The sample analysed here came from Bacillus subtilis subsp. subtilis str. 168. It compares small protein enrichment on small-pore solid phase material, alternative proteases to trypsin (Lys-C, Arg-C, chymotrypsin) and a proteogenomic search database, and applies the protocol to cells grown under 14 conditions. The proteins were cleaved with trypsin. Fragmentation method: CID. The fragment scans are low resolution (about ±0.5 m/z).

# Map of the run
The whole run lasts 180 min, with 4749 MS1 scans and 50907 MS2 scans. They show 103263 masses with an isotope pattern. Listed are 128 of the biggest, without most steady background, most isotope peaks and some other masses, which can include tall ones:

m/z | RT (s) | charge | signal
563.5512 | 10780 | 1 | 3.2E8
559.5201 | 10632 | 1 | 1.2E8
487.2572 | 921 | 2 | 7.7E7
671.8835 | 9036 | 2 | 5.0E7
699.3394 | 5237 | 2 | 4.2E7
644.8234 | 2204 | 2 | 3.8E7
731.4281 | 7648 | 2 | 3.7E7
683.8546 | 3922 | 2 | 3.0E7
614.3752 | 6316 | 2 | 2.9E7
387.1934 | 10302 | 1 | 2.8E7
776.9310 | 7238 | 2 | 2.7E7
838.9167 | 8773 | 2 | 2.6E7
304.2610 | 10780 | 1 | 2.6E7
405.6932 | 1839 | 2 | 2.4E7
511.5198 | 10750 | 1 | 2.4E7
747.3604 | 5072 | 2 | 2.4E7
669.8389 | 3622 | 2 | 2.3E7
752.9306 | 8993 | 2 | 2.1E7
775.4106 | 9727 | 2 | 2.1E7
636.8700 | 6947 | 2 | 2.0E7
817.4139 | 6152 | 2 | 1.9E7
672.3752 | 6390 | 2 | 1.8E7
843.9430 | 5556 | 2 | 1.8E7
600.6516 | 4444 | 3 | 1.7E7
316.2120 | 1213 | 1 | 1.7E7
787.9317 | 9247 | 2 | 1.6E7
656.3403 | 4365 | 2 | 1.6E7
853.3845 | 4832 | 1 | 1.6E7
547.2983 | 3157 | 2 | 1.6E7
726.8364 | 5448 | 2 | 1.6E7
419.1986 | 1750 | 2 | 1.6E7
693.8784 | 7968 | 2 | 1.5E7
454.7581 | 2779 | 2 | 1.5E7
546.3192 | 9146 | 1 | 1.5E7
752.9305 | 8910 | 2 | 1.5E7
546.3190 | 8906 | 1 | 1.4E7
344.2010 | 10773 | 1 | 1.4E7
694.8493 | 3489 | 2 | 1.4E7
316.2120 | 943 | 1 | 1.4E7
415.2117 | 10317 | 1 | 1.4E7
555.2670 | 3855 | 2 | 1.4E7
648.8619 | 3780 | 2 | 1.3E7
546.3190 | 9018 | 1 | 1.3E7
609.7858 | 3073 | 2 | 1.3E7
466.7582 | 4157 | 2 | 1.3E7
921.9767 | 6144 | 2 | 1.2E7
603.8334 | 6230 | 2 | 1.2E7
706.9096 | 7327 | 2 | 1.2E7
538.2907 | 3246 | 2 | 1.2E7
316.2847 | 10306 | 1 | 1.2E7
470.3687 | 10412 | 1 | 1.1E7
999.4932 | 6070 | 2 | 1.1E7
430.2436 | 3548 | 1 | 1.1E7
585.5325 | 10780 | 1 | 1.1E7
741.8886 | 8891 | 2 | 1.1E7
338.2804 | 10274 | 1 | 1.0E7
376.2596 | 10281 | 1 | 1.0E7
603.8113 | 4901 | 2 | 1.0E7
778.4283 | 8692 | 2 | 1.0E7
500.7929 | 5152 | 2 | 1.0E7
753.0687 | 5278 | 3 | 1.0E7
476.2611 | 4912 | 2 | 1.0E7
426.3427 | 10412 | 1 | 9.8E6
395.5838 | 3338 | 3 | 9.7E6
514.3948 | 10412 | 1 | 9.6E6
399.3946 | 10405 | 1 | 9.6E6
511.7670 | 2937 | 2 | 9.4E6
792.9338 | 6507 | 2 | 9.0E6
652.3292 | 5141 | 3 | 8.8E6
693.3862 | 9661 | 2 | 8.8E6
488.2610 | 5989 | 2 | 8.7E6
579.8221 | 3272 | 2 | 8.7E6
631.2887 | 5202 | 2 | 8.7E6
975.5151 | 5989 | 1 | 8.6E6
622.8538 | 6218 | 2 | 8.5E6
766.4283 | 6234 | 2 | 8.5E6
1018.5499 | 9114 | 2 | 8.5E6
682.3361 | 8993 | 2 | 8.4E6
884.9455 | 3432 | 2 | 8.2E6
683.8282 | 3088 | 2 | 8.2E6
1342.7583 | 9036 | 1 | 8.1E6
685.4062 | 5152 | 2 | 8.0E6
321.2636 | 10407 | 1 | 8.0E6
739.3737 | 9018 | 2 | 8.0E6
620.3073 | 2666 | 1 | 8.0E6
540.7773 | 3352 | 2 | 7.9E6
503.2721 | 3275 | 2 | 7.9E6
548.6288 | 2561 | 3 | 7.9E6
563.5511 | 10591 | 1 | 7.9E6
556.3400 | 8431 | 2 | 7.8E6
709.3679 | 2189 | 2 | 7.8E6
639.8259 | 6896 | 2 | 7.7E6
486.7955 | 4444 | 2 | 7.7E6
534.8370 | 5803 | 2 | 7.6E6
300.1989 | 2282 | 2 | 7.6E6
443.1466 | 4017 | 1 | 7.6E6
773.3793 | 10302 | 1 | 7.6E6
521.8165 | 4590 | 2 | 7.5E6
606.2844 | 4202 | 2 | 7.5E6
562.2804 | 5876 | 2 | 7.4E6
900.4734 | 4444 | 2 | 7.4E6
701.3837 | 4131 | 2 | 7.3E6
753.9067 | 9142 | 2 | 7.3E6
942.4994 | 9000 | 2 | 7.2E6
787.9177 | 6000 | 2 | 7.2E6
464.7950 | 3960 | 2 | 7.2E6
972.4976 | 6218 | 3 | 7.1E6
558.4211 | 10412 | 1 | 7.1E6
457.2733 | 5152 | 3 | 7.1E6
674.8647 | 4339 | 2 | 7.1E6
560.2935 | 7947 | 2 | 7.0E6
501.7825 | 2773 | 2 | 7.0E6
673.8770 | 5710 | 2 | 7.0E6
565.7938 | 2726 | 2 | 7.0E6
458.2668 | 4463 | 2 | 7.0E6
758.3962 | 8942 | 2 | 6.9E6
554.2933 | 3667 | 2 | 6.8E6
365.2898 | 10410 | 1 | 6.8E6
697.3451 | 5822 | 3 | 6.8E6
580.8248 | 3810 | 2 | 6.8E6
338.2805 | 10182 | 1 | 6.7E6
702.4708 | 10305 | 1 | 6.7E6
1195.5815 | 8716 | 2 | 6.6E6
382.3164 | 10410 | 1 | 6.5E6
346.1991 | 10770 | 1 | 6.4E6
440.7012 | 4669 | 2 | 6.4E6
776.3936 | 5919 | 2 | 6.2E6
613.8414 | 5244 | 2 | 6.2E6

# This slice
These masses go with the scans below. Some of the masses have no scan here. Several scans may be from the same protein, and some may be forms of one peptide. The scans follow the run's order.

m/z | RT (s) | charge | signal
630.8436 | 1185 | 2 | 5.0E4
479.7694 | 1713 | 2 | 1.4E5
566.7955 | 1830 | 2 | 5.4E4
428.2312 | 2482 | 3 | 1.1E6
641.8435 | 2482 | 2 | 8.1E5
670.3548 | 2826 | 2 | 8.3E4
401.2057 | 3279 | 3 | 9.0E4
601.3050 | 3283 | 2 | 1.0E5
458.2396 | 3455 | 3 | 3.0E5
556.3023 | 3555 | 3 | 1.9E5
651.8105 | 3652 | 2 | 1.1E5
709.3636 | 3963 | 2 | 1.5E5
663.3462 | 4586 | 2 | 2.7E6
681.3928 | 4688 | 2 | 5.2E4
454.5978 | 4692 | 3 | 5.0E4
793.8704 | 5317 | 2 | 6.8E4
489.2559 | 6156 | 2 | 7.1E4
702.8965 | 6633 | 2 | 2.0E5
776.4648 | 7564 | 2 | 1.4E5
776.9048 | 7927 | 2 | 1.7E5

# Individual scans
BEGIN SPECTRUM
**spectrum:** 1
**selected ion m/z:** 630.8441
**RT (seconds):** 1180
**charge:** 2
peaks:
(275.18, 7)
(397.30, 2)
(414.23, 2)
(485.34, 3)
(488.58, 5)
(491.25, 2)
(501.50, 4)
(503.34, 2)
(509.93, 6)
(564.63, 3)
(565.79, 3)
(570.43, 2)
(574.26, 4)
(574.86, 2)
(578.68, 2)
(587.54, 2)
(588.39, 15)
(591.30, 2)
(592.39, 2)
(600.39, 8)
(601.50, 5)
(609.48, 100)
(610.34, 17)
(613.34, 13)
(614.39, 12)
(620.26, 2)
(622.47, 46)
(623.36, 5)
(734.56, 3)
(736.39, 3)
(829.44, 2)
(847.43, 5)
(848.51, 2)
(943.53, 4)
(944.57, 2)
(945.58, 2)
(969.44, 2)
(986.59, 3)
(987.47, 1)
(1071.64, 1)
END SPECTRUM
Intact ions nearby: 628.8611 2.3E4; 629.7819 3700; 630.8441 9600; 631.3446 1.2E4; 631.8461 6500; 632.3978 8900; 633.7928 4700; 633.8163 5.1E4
Assigned peaks: y(2) at 275.18, b(3)-NH3 at 397.30, b(3) at 414.23, y(4) at 491.25, y(8) 2+ at 509.93, y(9) 2+ at 574.26, a(5) at 613.34, y(7)-H2O at 829.44, y(7) at 847.43, y(7) 13C at 848.51, b(8)-NH3 at 969.44, b(8) at 986.59, b(8) 13C at 987.47
Peptide candidates: {"IEK(+43.01)LNETDKK": "45%", "(+43.01)-IEKLNETDKK": "40%"}
Localization is not certain.
Protein: Small ribosomal subunit protein uS19 (rpsS, P21476)

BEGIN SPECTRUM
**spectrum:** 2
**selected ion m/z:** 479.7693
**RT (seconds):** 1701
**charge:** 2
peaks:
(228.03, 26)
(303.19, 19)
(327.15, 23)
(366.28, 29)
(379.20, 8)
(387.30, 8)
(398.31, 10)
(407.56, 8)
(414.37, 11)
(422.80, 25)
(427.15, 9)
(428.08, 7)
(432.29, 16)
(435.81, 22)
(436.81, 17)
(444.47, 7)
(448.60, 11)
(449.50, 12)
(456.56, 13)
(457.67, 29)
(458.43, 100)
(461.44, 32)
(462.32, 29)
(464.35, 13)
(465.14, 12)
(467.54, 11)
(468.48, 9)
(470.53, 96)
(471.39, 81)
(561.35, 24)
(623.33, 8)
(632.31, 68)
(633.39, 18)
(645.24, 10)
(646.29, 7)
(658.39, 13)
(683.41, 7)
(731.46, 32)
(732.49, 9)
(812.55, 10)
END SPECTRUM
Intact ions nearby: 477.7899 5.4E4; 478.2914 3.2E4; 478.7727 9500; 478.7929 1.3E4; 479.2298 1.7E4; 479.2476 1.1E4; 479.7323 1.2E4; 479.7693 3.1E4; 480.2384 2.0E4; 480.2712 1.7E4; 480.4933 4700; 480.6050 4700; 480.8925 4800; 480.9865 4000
Assigned peaks: b(2) at 228.03, y(2) at 303.19, b(3) at 327.15, y(6) 2+ at 366.28, b(4) at 398.31, y(7) 2+ at 422.80, y(3) at 432.29, prec-H2O 2+ at 470.53, y(4) at 561.35, y(5) at 632.31, y(5) 13C at 633.39, y(6) at 731.46, y(6) 13C at 732.49, b(7) at 812.55
Peptide candidates: {"(+43.01)-AIVAEERK": "90%"}
Protein: Lon protease 1 (lon1, P37945)

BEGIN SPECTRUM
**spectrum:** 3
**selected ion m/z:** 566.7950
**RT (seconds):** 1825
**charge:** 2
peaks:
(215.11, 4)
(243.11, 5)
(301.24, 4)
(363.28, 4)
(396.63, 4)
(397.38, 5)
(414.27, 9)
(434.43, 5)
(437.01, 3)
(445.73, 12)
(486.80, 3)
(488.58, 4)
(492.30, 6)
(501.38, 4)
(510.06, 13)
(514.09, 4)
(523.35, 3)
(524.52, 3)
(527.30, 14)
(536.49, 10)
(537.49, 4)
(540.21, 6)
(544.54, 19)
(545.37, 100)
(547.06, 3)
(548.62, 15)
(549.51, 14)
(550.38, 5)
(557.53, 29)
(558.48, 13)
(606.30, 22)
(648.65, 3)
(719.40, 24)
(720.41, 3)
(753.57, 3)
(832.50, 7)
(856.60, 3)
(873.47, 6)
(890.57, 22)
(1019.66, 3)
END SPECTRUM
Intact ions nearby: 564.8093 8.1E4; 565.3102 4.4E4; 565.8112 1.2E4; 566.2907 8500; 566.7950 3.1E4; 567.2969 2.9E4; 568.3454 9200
Assigned peaks: a(2) at 215.11, b(2) at 243.11, y(3) at 363.28, b(3)-NH3 at 397.38, b(3) at 414.27, y(7) 2+ at 445.73, y(4) at 492.30, b(4) at 527.30, y(5) at 606.30, y(6) at 719.40, y(6) 13C at 720.41, y(7)-NH3 at 873.47, y(7) at 890.57, y(8) at 1019.66
Peptide candidates: {"IEK(+43.01)LNETDK": "90%"}
Protein: Small ribosomal subunit protein uS19 (rpsS, P21476)

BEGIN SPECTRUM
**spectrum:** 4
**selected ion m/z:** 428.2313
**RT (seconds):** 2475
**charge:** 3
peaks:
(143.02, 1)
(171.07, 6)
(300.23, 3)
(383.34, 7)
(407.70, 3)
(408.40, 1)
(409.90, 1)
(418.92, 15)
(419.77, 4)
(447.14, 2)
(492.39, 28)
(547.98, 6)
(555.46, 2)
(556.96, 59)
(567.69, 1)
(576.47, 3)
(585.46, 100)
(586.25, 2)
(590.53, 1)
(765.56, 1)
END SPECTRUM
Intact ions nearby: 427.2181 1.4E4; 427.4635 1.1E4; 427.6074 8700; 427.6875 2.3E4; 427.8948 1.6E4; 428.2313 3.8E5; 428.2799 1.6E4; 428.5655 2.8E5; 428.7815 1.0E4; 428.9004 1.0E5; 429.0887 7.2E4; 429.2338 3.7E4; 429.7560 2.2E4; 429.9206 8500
Assigned peaks: b(2) at 171.07, b(3) at 300.23, y(6) 2+ at 383.34, y(7) 2+ at 418.92, y(8) 2+ at 492.39, y(9)-H2O 2+ at 547.98, y(9) 2+ at 556.96, y(10)-H2O 2+ at 576.47, y(10) 2+ at 585.46, y(6) at 765.56
Peptide candidates: {"LGEFAPTRTYK": "99%"}
Protein: Small ribosomal subunit protein uS19 (rpsS, P21476)

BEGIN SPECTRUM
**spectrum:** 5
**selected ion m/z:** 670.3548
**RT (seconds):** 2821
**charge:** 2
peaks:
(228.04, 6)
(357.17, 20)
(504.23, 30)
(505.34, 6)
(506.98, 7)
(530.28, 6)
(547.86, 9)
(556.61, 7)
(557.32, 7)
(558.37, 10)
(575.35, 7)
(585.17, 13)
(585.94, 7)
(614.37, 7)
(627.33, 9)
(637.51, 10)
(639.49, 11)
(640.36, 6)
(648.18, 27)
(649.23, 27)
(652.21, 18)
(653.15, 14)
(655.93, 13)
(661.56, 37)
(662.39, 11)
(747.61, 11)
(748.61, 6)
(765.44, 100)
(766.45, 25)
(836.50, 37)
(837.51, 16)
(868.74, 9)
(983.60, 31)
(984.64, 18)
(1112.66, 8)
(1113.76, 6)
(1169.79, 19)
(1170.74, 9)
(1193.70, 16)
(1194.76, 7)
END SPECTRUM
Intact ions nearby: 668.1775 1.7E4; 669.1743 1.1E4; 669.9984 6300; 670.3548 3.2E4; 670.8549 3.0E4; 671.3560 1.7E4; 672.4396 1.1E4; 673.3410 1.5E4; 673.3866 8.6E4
Against scan 4, the neutral mass is about 57.02 Da heavier. Shared peaks include that scan's y(6). Shifted by that mass: that scan's b(2) to 228.04, b(3) to 357.17.
Assigned peaks: b(2) at 228.04, b(3) at 357.17, b(4) at 504.23, b(4) 13C at 505.34, y(9)-H2O 2+ at 547.86, b(5)-H2O at 557.32, b(5) at 575.35, prec-H2O 2+ at 661.56, y(6) at 765.44, y(6) 13C at 766.45, y(7) at 836.50, y(7) 13C at 837.51, y(8) at 983.60, y(8) 13C at 984.64, y(9) at 1112.66, y(9) 13C at 1113.76, y(10) at 1169.79, y(10) 13C at 1170.74, b(10) at 1193.70, b(10) 13C at 1194.76
Peptide candidates: {"(+57.02)-LGEFAPTRTYK": "80%"}
Protein: Small ribosomal subunit protein uS19 (rpsS, P21476), if the peptide is right

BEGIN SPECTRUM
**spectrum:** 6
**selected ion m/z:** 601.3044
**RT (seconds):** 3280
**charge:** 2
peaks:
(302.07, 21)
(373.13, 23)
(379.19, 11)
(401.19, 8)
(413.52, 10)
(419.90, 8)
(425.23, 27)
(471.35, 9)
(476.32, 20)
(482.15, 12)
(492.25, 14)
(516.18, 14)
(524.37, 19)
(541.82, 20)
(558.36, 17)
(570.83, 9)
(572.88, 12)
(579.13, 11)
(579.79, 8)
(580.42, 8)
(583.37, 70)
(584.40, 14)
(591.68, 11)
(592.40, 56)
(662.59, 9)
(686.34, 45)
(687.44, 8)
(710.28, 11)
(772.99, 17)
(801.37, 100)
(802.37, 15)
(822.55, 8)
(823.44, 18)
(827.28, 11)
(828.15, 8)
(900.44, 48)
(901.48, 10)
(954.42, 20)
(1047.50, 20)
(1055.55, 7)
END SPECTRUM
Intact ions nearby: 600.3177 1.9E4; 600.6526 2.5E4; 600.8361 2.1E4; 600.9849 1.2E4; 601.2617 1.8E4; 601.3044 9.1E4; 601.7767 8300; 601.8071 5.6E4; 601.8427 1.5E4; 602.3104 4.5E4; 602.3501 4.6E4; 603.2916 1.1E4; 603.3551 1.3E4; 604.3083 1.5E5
Assigned peaks: b(3) at 302.07, a(4) at 373.13, y(3) at 379.19, b(4) at 401.19, y(4) at 492.25, b(5) at 516.18, y(9) 2+ at 524.37, y(10) 2+ at 572.88, prec-H2O 2+ at 592.40, y(6) at 686.34, y(6) 13C at 687.44, b(7) at 710.28, y(7) at 801.37, y(7) 13C at 802.37, b(8) at 823.44, y(8) at 900.44, y(8) 13C at 901.48, b(9) at 954.42, y(9) at 1047.50, b(10) at 1055.55
Peptide candidates: {"GPFVDGHLMTK": "99%"}
Protein: Small ribosomal subunit protein uS19 (rpsS, P21476)

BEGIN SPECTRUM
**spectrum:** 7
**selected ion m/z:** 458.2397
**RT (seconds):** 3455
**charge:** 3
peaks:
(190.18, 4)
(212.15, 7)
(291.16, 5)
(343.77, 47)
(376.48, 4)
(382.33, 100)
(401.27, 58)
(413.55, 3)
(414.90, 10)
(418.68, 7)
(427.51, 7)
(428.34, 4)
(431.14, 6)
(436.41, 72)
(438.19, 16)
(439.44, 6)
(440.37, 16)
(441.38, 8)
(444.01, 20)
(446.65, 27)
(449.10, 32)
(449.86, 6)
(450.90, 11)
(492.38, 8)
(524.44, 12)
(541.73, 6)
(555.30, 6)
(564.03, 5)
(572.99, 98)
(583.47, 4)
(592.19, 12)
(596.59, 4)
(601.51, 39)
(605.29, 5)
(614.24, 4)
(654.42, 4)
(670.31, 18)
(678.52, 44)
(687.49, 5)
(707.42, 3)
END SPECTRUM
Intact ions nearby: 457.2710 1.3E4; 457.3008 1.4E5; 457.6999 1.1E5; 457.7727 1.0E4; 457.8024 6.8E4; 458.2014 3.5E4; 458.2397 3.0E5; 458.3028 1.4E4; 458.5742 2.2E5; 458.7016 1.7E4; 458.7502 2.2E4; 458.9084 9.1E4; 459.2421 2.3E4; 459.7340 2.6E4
Compared with scan 6, this peptide measures about 171.10 Da heavier. Recurring here: that scan's y(4), y(9) 2+ and y(10) 2+. Moved by the same mass: scan 6's b(5) to 687.49 (b(6) here).
Assigned peaks: y(3) 2+ at 190.18, b(2)-NH3 at 212.15, y(6) 2+ at 343.77, y(10) 3+ at 382.33, y(7) 2+ at 401.27, y(8) 2+ at 450.90, y(4) at 492.38, y(9) 2+ at 524.44, b(5)-NH3 at 555.30, y(10) 2+ at 572.99, y(11) 2+ at 601.51, b(6)-NH3 at 670.31, b(6) at 687.49
Peptide candidates: {"K(+43.01)GPFVDGHLMTK": "60%", "(+43.01)-KGPFVDGHLMTK": "30%"}
Localization is not certain.
Protein: Small ribosomal subunit protein uS19 (rpsS, P21476)

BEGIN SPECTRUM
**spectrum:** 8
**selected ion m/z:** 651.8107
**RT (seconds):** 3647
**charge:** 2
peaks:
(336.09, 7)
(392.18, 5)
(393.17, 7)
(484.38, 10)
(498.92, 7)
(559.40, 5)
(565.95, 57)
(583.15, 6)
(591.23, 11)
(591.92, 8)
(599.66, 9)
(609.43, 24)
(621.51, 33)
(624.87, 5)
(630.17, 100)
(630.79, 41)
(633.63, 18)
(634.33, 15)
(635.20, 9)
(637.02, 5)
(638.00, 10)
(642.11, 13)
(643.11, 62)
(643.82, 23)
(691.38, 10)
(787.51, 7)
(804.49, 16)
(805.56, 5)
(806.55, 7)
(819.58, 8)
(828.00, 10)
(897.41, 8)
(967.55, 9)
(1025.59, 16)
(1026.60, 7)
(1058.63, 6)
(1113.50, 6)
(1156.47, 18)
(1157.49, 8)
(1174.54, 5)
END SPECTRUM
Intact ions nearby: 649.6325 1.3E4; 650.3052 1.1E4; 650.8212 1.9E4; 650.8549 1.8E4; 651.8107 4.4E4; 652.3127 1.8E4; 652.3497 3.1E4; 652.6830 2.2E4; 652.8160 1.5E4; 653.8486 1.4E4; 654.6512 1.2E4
Assigned peaks: b(2) at 336.09, y(7) 2+ at 484.38, y(8) 2+ at 565.95, prec-H2O 2+ at 643.11, y(5) at 691.38, y(6)-NH3 at 787.51, y(6) at 804.49, y(6) 13C at 805.56, b(6) at 897.41, y(7) at 967.55, b(7) at 1025.59, b(7) 13C at 1026.60, y(8)-NH3 at 1113.50, b(8) at 1156.47, b(8) 13C at 1157.49
Peptide candidates: {"(+43.01)-EYYLREQMK": "85%"}
Protein: Lon protease 1 (lon1, P37945)

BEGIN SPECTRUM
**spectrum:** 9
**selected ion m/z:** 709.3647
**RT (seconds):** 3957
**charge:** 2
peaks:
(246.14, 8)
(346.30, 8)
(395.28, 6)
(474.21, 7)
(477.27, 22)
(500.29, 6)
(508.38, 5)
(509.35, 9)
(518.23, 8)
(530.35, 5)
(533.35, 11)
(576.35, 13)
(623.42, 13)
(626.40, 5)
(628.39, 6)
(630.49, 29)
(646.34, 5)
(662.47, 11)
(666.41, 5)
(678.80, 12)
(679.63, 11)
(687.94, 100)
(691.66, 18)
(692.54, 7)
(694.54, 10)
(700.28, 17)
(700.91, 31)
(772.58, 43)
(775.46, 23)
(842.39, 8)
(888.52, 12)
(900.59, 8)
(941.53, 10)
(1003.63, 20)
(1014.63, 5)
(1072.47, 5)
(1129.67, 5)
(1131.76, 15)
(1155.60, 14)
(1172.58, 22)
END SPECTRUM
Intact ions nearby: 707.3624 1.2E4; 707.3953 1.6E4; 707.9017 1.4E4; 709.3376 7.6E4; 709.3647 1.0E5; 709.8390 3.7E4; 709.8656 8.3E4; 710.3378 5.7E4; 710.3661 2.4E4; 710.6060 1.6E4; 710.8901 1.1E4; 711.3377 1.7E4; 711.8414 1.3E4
Assigned peaks: y(2) at 246.14, b(4) at 530.35, y(5) at 533.35, b(5)-NH3 at 626.40, y(11) 2+ at 630.49, y(6) at 662.47, prec-H2O 2+ at 700.28, y(7) at 775.46, y(8) at 888.52, y(9) at 1003.63, y(10) at 1131.76, b(10)-NH3 at 1155.60, b(10) at 1172.58
Peptide candidates: {"(+43.01)-DKQDILETADVK": "85%"}
Protein: Lon protease 1 (lon1, P37945)

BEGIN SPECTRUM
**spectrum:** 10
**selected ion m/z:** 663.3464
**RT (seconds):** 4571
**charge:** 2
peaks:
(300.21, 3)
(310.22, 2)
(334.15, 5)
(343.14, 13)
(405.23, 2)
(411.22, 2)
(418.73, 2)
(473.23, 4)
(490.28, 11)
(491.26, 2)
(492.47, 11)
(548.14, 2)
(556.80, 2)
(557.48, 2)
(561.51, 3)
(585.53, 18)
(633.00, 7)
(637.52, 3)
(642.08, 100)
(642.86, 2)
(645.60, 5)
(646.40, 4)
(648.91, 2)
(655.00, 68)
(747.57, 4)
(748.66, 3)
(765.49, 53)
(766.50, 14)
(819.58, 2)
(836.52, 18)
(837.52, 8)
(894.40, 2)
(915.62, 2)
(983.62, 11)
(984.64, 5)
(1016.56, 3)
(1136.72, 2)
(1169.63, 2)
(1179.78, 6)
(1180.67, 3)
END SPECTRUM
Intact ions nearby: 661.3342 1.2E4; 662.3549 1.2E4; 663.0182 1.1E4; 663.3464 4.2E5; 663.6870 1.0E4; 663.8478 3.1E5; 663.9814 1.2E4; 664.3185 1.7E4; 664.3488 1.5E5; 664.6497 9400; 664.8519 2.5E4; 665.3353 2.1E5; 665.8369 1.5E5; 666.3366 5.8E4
Relative to scan 4, the neutral mass is about 43.01 Da heavier. Recurring here: that scan's y(6), y(7) 2+, y(8) 2+ and y(10) 2+. Shifted by that mass: scan 4's b(3) to 343.14.
Assigned peaks: y(2) at 310.22, b(3) at 343.14, y(3) at 411.22, y(7) 2+ at 418.73, b(4)-NH3 at 473.23, b(4) at 490.28, b(4) 13C at 491.26, y(8) 2+ at 492.47, b(5) at 561.51, y(10) 2+ at 585.53, y(6)-H2O at 747.57, y(6) at 765.49, y(6) 13C at 766.50, y(7) at 836.52, y(7) 13C at 837.52, b(8) at 915.62, y(8) at 983.62, y(8) 13C at 984.64, b(9) at 1016.56, b(10) at 1179.78, b(10) 13C at 1180.67
Peptide candidates: {"(+43.01)-LGEFAPTRTYK": "90%"}
Protein: Small ribosomal subunit protein uS19 (rpsS, P21476)

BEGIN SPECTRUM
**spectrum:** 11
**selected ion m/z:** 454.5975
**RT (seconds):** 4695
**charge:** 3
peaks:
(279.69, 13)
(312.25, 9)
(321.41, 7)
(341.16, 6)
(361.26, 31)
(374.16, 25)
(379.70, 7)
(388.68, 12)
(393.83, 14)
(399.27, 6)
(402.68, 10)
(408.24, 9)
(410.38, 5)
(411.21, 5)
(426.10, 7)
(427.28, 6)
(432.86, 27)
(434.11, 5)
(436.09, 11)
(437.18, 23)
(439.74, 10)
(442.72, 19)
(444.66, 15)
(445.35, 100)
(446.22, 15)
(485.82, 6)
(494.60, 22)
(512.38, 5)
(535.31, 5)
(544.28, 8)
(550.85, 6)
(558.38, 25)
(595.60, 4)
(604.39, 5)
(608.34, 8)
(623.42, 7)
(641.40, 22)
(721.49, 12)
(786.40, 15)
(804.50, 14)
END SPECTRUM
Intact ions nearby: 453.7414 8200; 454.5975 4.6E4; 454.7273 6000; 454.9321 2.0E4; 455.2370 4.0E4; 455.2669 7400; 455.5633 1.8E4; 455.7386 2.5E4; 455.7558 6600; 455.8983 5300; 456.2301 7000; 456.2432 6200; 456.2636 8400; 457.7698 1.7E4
Assigned peaks: y(5) 2+ at 279.69, b(5)-H2O 2+ at 312.25, b(5) 2+ at 321.41, y(6) 2+ at 361.26, y(3) at 374.16, b(6)-H2O 2+ at 393.83, b(3) at 399.27, b(6) 2+ at 402.68, y(4) at 445.35, y(4) 13C at 446.22, b(8)-H2O 2+ at 485.82, b(4) at 512.38, b(9)-H2O 2+ at 535.31, b(9) 2+ at 544.28, y(5) at 558.38, b(10) 2+ at 608.34, b(5)-H2O at 623.42, b(5) at 641.40, y(6) at 721.49, b(6) at 804.50
Peptide candidates: {"ERILEYLAVQK": "99%"}
Protein: Lon protease 1 (lon1, P37945)

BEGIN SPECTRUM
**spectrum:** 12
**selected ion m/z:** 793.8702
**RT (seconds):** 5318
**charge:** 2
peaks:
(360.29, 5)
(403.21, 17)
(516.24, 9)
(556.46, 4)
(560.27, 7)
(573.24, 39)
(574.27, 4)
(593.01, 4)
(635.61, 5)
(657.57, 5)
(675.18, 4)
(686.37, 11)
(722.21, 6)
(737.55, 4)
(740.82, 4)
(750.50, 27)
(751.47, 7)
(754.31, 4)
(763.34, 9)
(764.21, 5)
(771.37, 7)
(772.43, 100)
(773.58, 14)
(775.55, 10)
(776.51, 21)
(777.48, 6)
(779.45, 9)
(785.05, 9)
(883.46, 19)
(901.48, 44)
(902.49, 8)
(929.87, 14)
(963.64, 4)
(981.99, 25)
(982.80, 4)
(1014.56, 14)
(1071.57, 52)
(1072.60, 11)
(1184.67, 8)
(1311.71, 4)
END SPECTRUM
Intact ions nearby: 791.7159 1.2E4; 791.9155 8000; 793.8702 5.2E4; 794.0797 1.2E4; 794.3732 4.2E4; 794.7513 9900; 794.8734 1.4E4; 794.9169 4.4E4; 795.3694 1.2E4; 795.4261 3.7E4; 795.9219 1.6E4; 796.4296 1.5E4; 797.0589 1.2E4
Assigned peaks: b(3) at 403.21, b(4) at 516.24, y(4) at 560.27, b(5) at 573.24, b(5) 13C at 574.27, y(10) 2+ at 593.01, y(11) 2+ at 657.57, b(6) at 686.37, y(6)-H2O at 754.31, y(6) at 772.43, y(6) 13C at 773.58, prec-H2O 2+ at 785.05, y(7)-H2O at 883.46, y(7) at 901.48, y(7) 13C at 902.49, y(8) at 1014.56, y(9) at 1071.57, y(9) 13C at 1072.60, y(10) at 1184.67, b(11) at 1311.71
Peptide candidates: {"(+43.01)-TEELGIEPDFHEK": "90%"}
Protein: Lon protease 1 (lon1, P37945)

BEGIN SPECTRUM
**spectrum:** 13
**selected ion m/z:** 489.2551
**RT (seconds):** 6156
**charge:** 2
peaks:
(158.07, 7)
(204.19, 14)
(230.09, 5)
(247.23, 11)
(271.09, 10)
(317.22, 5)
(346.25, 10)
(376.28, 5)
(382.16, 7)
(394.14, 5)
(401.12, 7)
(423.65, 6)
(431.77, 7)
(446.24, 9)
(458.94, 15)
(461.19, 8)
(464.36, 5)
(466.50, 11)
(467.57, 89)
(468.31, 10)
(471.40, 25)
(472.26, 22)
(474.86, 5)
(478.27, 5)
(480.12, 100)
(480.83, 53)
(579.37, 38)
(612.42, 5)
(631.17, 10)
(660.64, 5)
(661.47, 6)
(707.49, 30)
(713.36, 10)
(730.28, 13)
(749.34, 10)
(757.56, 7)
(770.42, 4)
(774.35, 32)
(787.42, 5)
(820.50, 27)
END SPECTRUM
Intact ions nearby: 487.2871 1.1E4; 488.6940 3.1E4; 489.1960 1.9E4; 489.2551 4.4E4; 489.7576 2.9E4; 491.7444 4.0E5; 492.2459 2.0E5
Assigned peaks: b(1) at 158.07, y(2) at 204.19, b(2) at 271.09, y(3) at 317.22, b(3)-NH3 at 382.16, y(4) at 464.36, prec-H2O 2+ at 480.12, y(5) at 579.37, b(5) at 661.47, y(6) at 707.49, b(6) at 774.35, y(7) at 820.50
Peptide candidates: {"(+43.01)-NLQDFIGK": "85%"}
Protein: Lon protease 1 (lon1, P37945)

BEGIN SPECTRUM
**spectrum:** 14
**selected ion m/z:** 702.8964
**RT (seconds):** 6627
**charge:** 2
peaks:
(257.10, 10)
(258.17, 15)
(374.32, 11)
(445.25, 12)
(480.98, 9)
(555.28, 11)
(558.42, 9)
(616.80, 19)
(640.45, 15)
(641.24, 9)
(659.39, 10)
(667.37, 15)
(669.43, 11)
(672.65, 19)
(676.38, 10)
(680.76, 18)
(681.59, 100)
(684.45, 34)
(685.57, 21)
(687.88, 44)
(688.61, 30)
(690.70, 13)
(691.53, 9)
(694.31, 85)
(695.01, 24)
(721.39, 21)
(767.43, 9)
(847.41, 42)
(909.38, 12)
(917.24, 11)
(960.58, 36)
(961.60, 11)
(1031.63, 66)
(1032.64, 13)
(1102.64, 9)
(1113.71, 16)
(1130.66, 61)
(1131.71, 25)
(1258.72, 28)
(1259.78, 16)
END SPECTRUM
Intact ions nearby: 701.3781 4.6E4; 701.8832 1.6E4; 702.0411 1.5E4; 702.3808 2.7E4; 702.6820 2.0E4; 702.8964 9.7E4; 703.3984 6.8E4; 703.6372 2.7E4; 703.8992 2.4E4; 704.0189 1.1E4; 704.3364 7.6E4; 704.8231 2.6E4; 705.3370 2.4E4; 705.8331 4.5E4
Compared with scan 11, this peptide measures about 43.01 Da heavier. The peaks in common include scan 11's y(3), y(4), y(5) and y(6). Shifted by that mass: that scan's b(4) to 555.28, b(5) to 684.45, b(6) to 847.41.
Assigned peaks: y(2)-H2O at 257.10, y(2)-NH3 at 258.17, y(3) at 374.32, y(4) at 445.25, b(7) 2+ at 480.98, b(4) at 555.28, y(5) at 558.42, b(5)-NH3 at 667.37, b(5) at 684.45, prec-H2O 2+ at 694.31, y(6) at 721.39, b(6) at 847.41, b(7) at 960.58, b(7) 13C at 961.60, b(8) at 1031.63, b(8) 13C at 1032.64, a(9) at 1102.64, b(9)-NH3 at 1113.71, b(9) at 1130.66, b(9) 13C at 1131.71, b(10) at 1258.72, b(10) 13C at 1259.78
Peptide candidates: {"(+43.01)-ERILEYLAVQK": "65%"}
Protein: Lon protease 1 (lon1, P37945), if the peptide is right

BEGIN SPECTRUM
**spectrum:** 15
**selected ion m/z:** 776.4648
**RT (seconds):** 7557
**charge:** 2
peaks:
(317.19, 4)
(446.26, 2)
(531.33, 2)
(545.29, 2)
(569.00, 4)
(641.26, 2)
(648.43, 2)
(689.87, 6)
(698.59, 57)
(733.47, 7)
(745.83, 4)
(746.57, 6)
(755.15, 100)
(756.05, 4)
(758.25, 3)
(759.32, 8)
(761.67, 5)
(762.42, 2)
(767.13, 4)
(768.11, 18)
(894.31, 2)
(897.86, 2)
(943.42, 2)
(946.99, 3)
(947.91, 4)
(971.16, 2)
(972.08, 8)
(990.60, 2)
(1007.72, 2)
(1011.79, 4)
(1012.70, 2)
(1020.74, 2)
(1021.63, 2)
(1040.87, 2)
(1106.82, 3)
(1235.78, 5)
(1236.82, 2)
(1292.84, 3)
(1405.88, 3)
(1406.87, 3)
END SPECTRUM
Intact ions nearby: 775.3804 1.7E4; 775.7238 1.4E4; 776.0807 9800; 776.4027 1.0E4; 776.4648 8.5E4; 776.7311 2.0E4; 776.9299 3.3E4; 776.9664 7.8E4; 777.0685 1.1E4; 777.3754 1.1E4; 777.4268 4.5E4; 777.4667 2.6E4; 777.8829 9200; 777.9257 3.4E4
Assigned peaks: y(3) at 317.19, y(4) at 446.26, y(5) at 545.29, y(13) 2+ at 698.59, b(9)-NH3 at 990.60, b(9) at 1007.72, b(10) at 1106.82, b(11) at 1235.78, b(11) 13C at 1236.82, b(12) at 1292.84, b(13) at 1405.88, b(13) 13C at 1406.87
Peptide candidates: {"(+43.01)-LPNGTIRVLVEGLK": "85%"}
Protein: Lon protease 1 (lon1, P37945)

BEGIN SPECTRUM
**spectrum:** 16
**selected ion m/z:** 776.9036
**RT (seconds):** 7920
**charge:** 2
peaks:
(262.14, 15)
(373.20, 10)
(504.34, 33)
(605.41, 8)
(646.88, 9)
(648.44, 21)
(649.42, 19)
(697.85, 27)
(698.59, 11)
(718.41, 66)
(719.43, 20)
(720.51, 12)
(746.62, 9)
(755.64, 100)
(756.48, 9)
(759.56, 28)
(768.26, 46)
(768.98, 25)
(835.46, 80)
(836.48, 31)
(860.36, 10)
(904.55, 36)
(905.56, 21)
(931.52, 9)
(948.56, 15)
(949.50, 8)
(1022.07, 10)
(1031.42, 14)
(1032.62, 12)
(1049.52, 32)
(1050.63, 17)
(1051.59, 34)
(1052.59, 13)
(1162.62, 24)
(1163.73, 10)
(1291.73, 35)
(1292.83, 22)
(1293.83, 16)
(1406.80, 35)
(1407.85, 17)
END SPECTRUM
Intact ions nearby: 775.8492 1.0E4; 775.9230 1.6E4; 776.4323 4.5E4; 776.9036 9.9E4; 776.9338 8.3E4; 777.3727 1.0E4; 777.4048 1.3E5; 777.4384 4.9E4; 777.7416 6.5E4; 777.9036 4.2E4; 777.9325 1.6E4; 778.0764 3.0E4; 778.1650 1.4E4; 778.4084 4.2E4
Assigned peaks: y(2) at 262.14, y(3)-H2O at 373.20, y(4) at 504.34, y(5) at 605.41, y(6) at 718.41, y(6) 13C at 719.43, prec-H2O 2+ at 768.26, b(6) at 835.46, b(6) 13C at 836.48, b(7)-NH3 at 931.52, b(7) at 948.56, b(7) 13C at 949.50, b(8) at 1049.52, b(8) 13C at 1050.63, b(9) at 1162.62, b(9) 13C at 1163.73, b(10) at 1291.73, b(10) 13C at 1292.83, b(11) at 1406.80, b(11) 13C at 1407.85
Peptide candidates: {"(+43.01)-ILRMYDLTLEDK": "80%"}
Protein: Uncharacterized protein YddK (yddK, P96648), if the peptide is right

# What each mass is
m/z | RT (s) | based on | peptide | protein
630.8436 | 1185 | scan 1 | IEK(+43.01)LNETDKK (site uncertain) | rpsS
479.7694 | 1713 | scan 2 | (+43.01)-AIVAEERK | lon1
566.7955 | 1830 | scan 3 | IEK(+43.01)LNETDK | rpsS
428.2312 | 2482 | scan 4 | LGEFAPTRTYK | rpsS
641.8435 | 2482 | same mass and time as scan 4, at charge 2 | LGEFAPTRTYK | rpsS
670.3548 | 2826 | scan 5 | (+57.02)-LGEFAPTRTYK (uncertain) | rpsS, if the peptide is right
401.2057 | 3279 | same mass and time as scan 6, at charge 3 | GPFVDGHLMTK | rpsS
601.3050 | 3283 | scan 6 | GPFVDGHLMTK | rpsS
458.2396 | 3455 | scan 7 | K(+43.01)GPFVDGHLMTK (site uncertain) | rpsS
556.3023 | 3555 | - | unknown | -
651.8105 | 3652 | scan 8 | (+43.01)-EYYLREQMK | lon1
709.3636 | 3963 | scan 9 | (+43.01)-DKQDILETADVK | lon1
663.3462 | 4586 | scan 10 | (+43.01)-LGEFAPTRTYK | rpsS
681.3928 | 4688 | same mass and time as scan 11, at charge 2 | ERILEYLAVQK | lon1
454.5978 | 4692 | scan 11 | ERILEYLAVQK | lon1
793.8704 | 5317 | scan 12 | (+43.01)-TEELGIEPDFHEK | lon1
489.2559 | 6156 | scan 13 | (+43.01)-NLQDFIGK | lon1
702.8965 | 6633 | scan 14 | (+43.01)-ERILEYLAVQK (uncertain) | lon1, if the peptide is right
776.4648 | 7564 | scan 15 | (+43.01)-LPNGTIRVLVEGLK | lon1
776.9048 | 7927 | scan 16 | (+43.01)-ILRMYDLTLEDK (uncertain) | yddK, if the peptide is right

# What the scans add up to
- Scans 1, 3, 4, 6, 7 and 10: 5 peptides of Small ribosomal subunit protein uS19 (rpsS, P21476). These scans cover residues 7-28 and 71-81 of its 92 residues. Scan 5 may belong here too.
- Scans 2, 8, 9, 11, 12, 13 and 15: 7 peptides of Lon protease 1 (lon1, P37945). These scans cover residues 81-94, 177-188, 225-233, 330-340, 557-564, 572-579 and 647-659 of its 774 residues. Scan 14 may belong here too.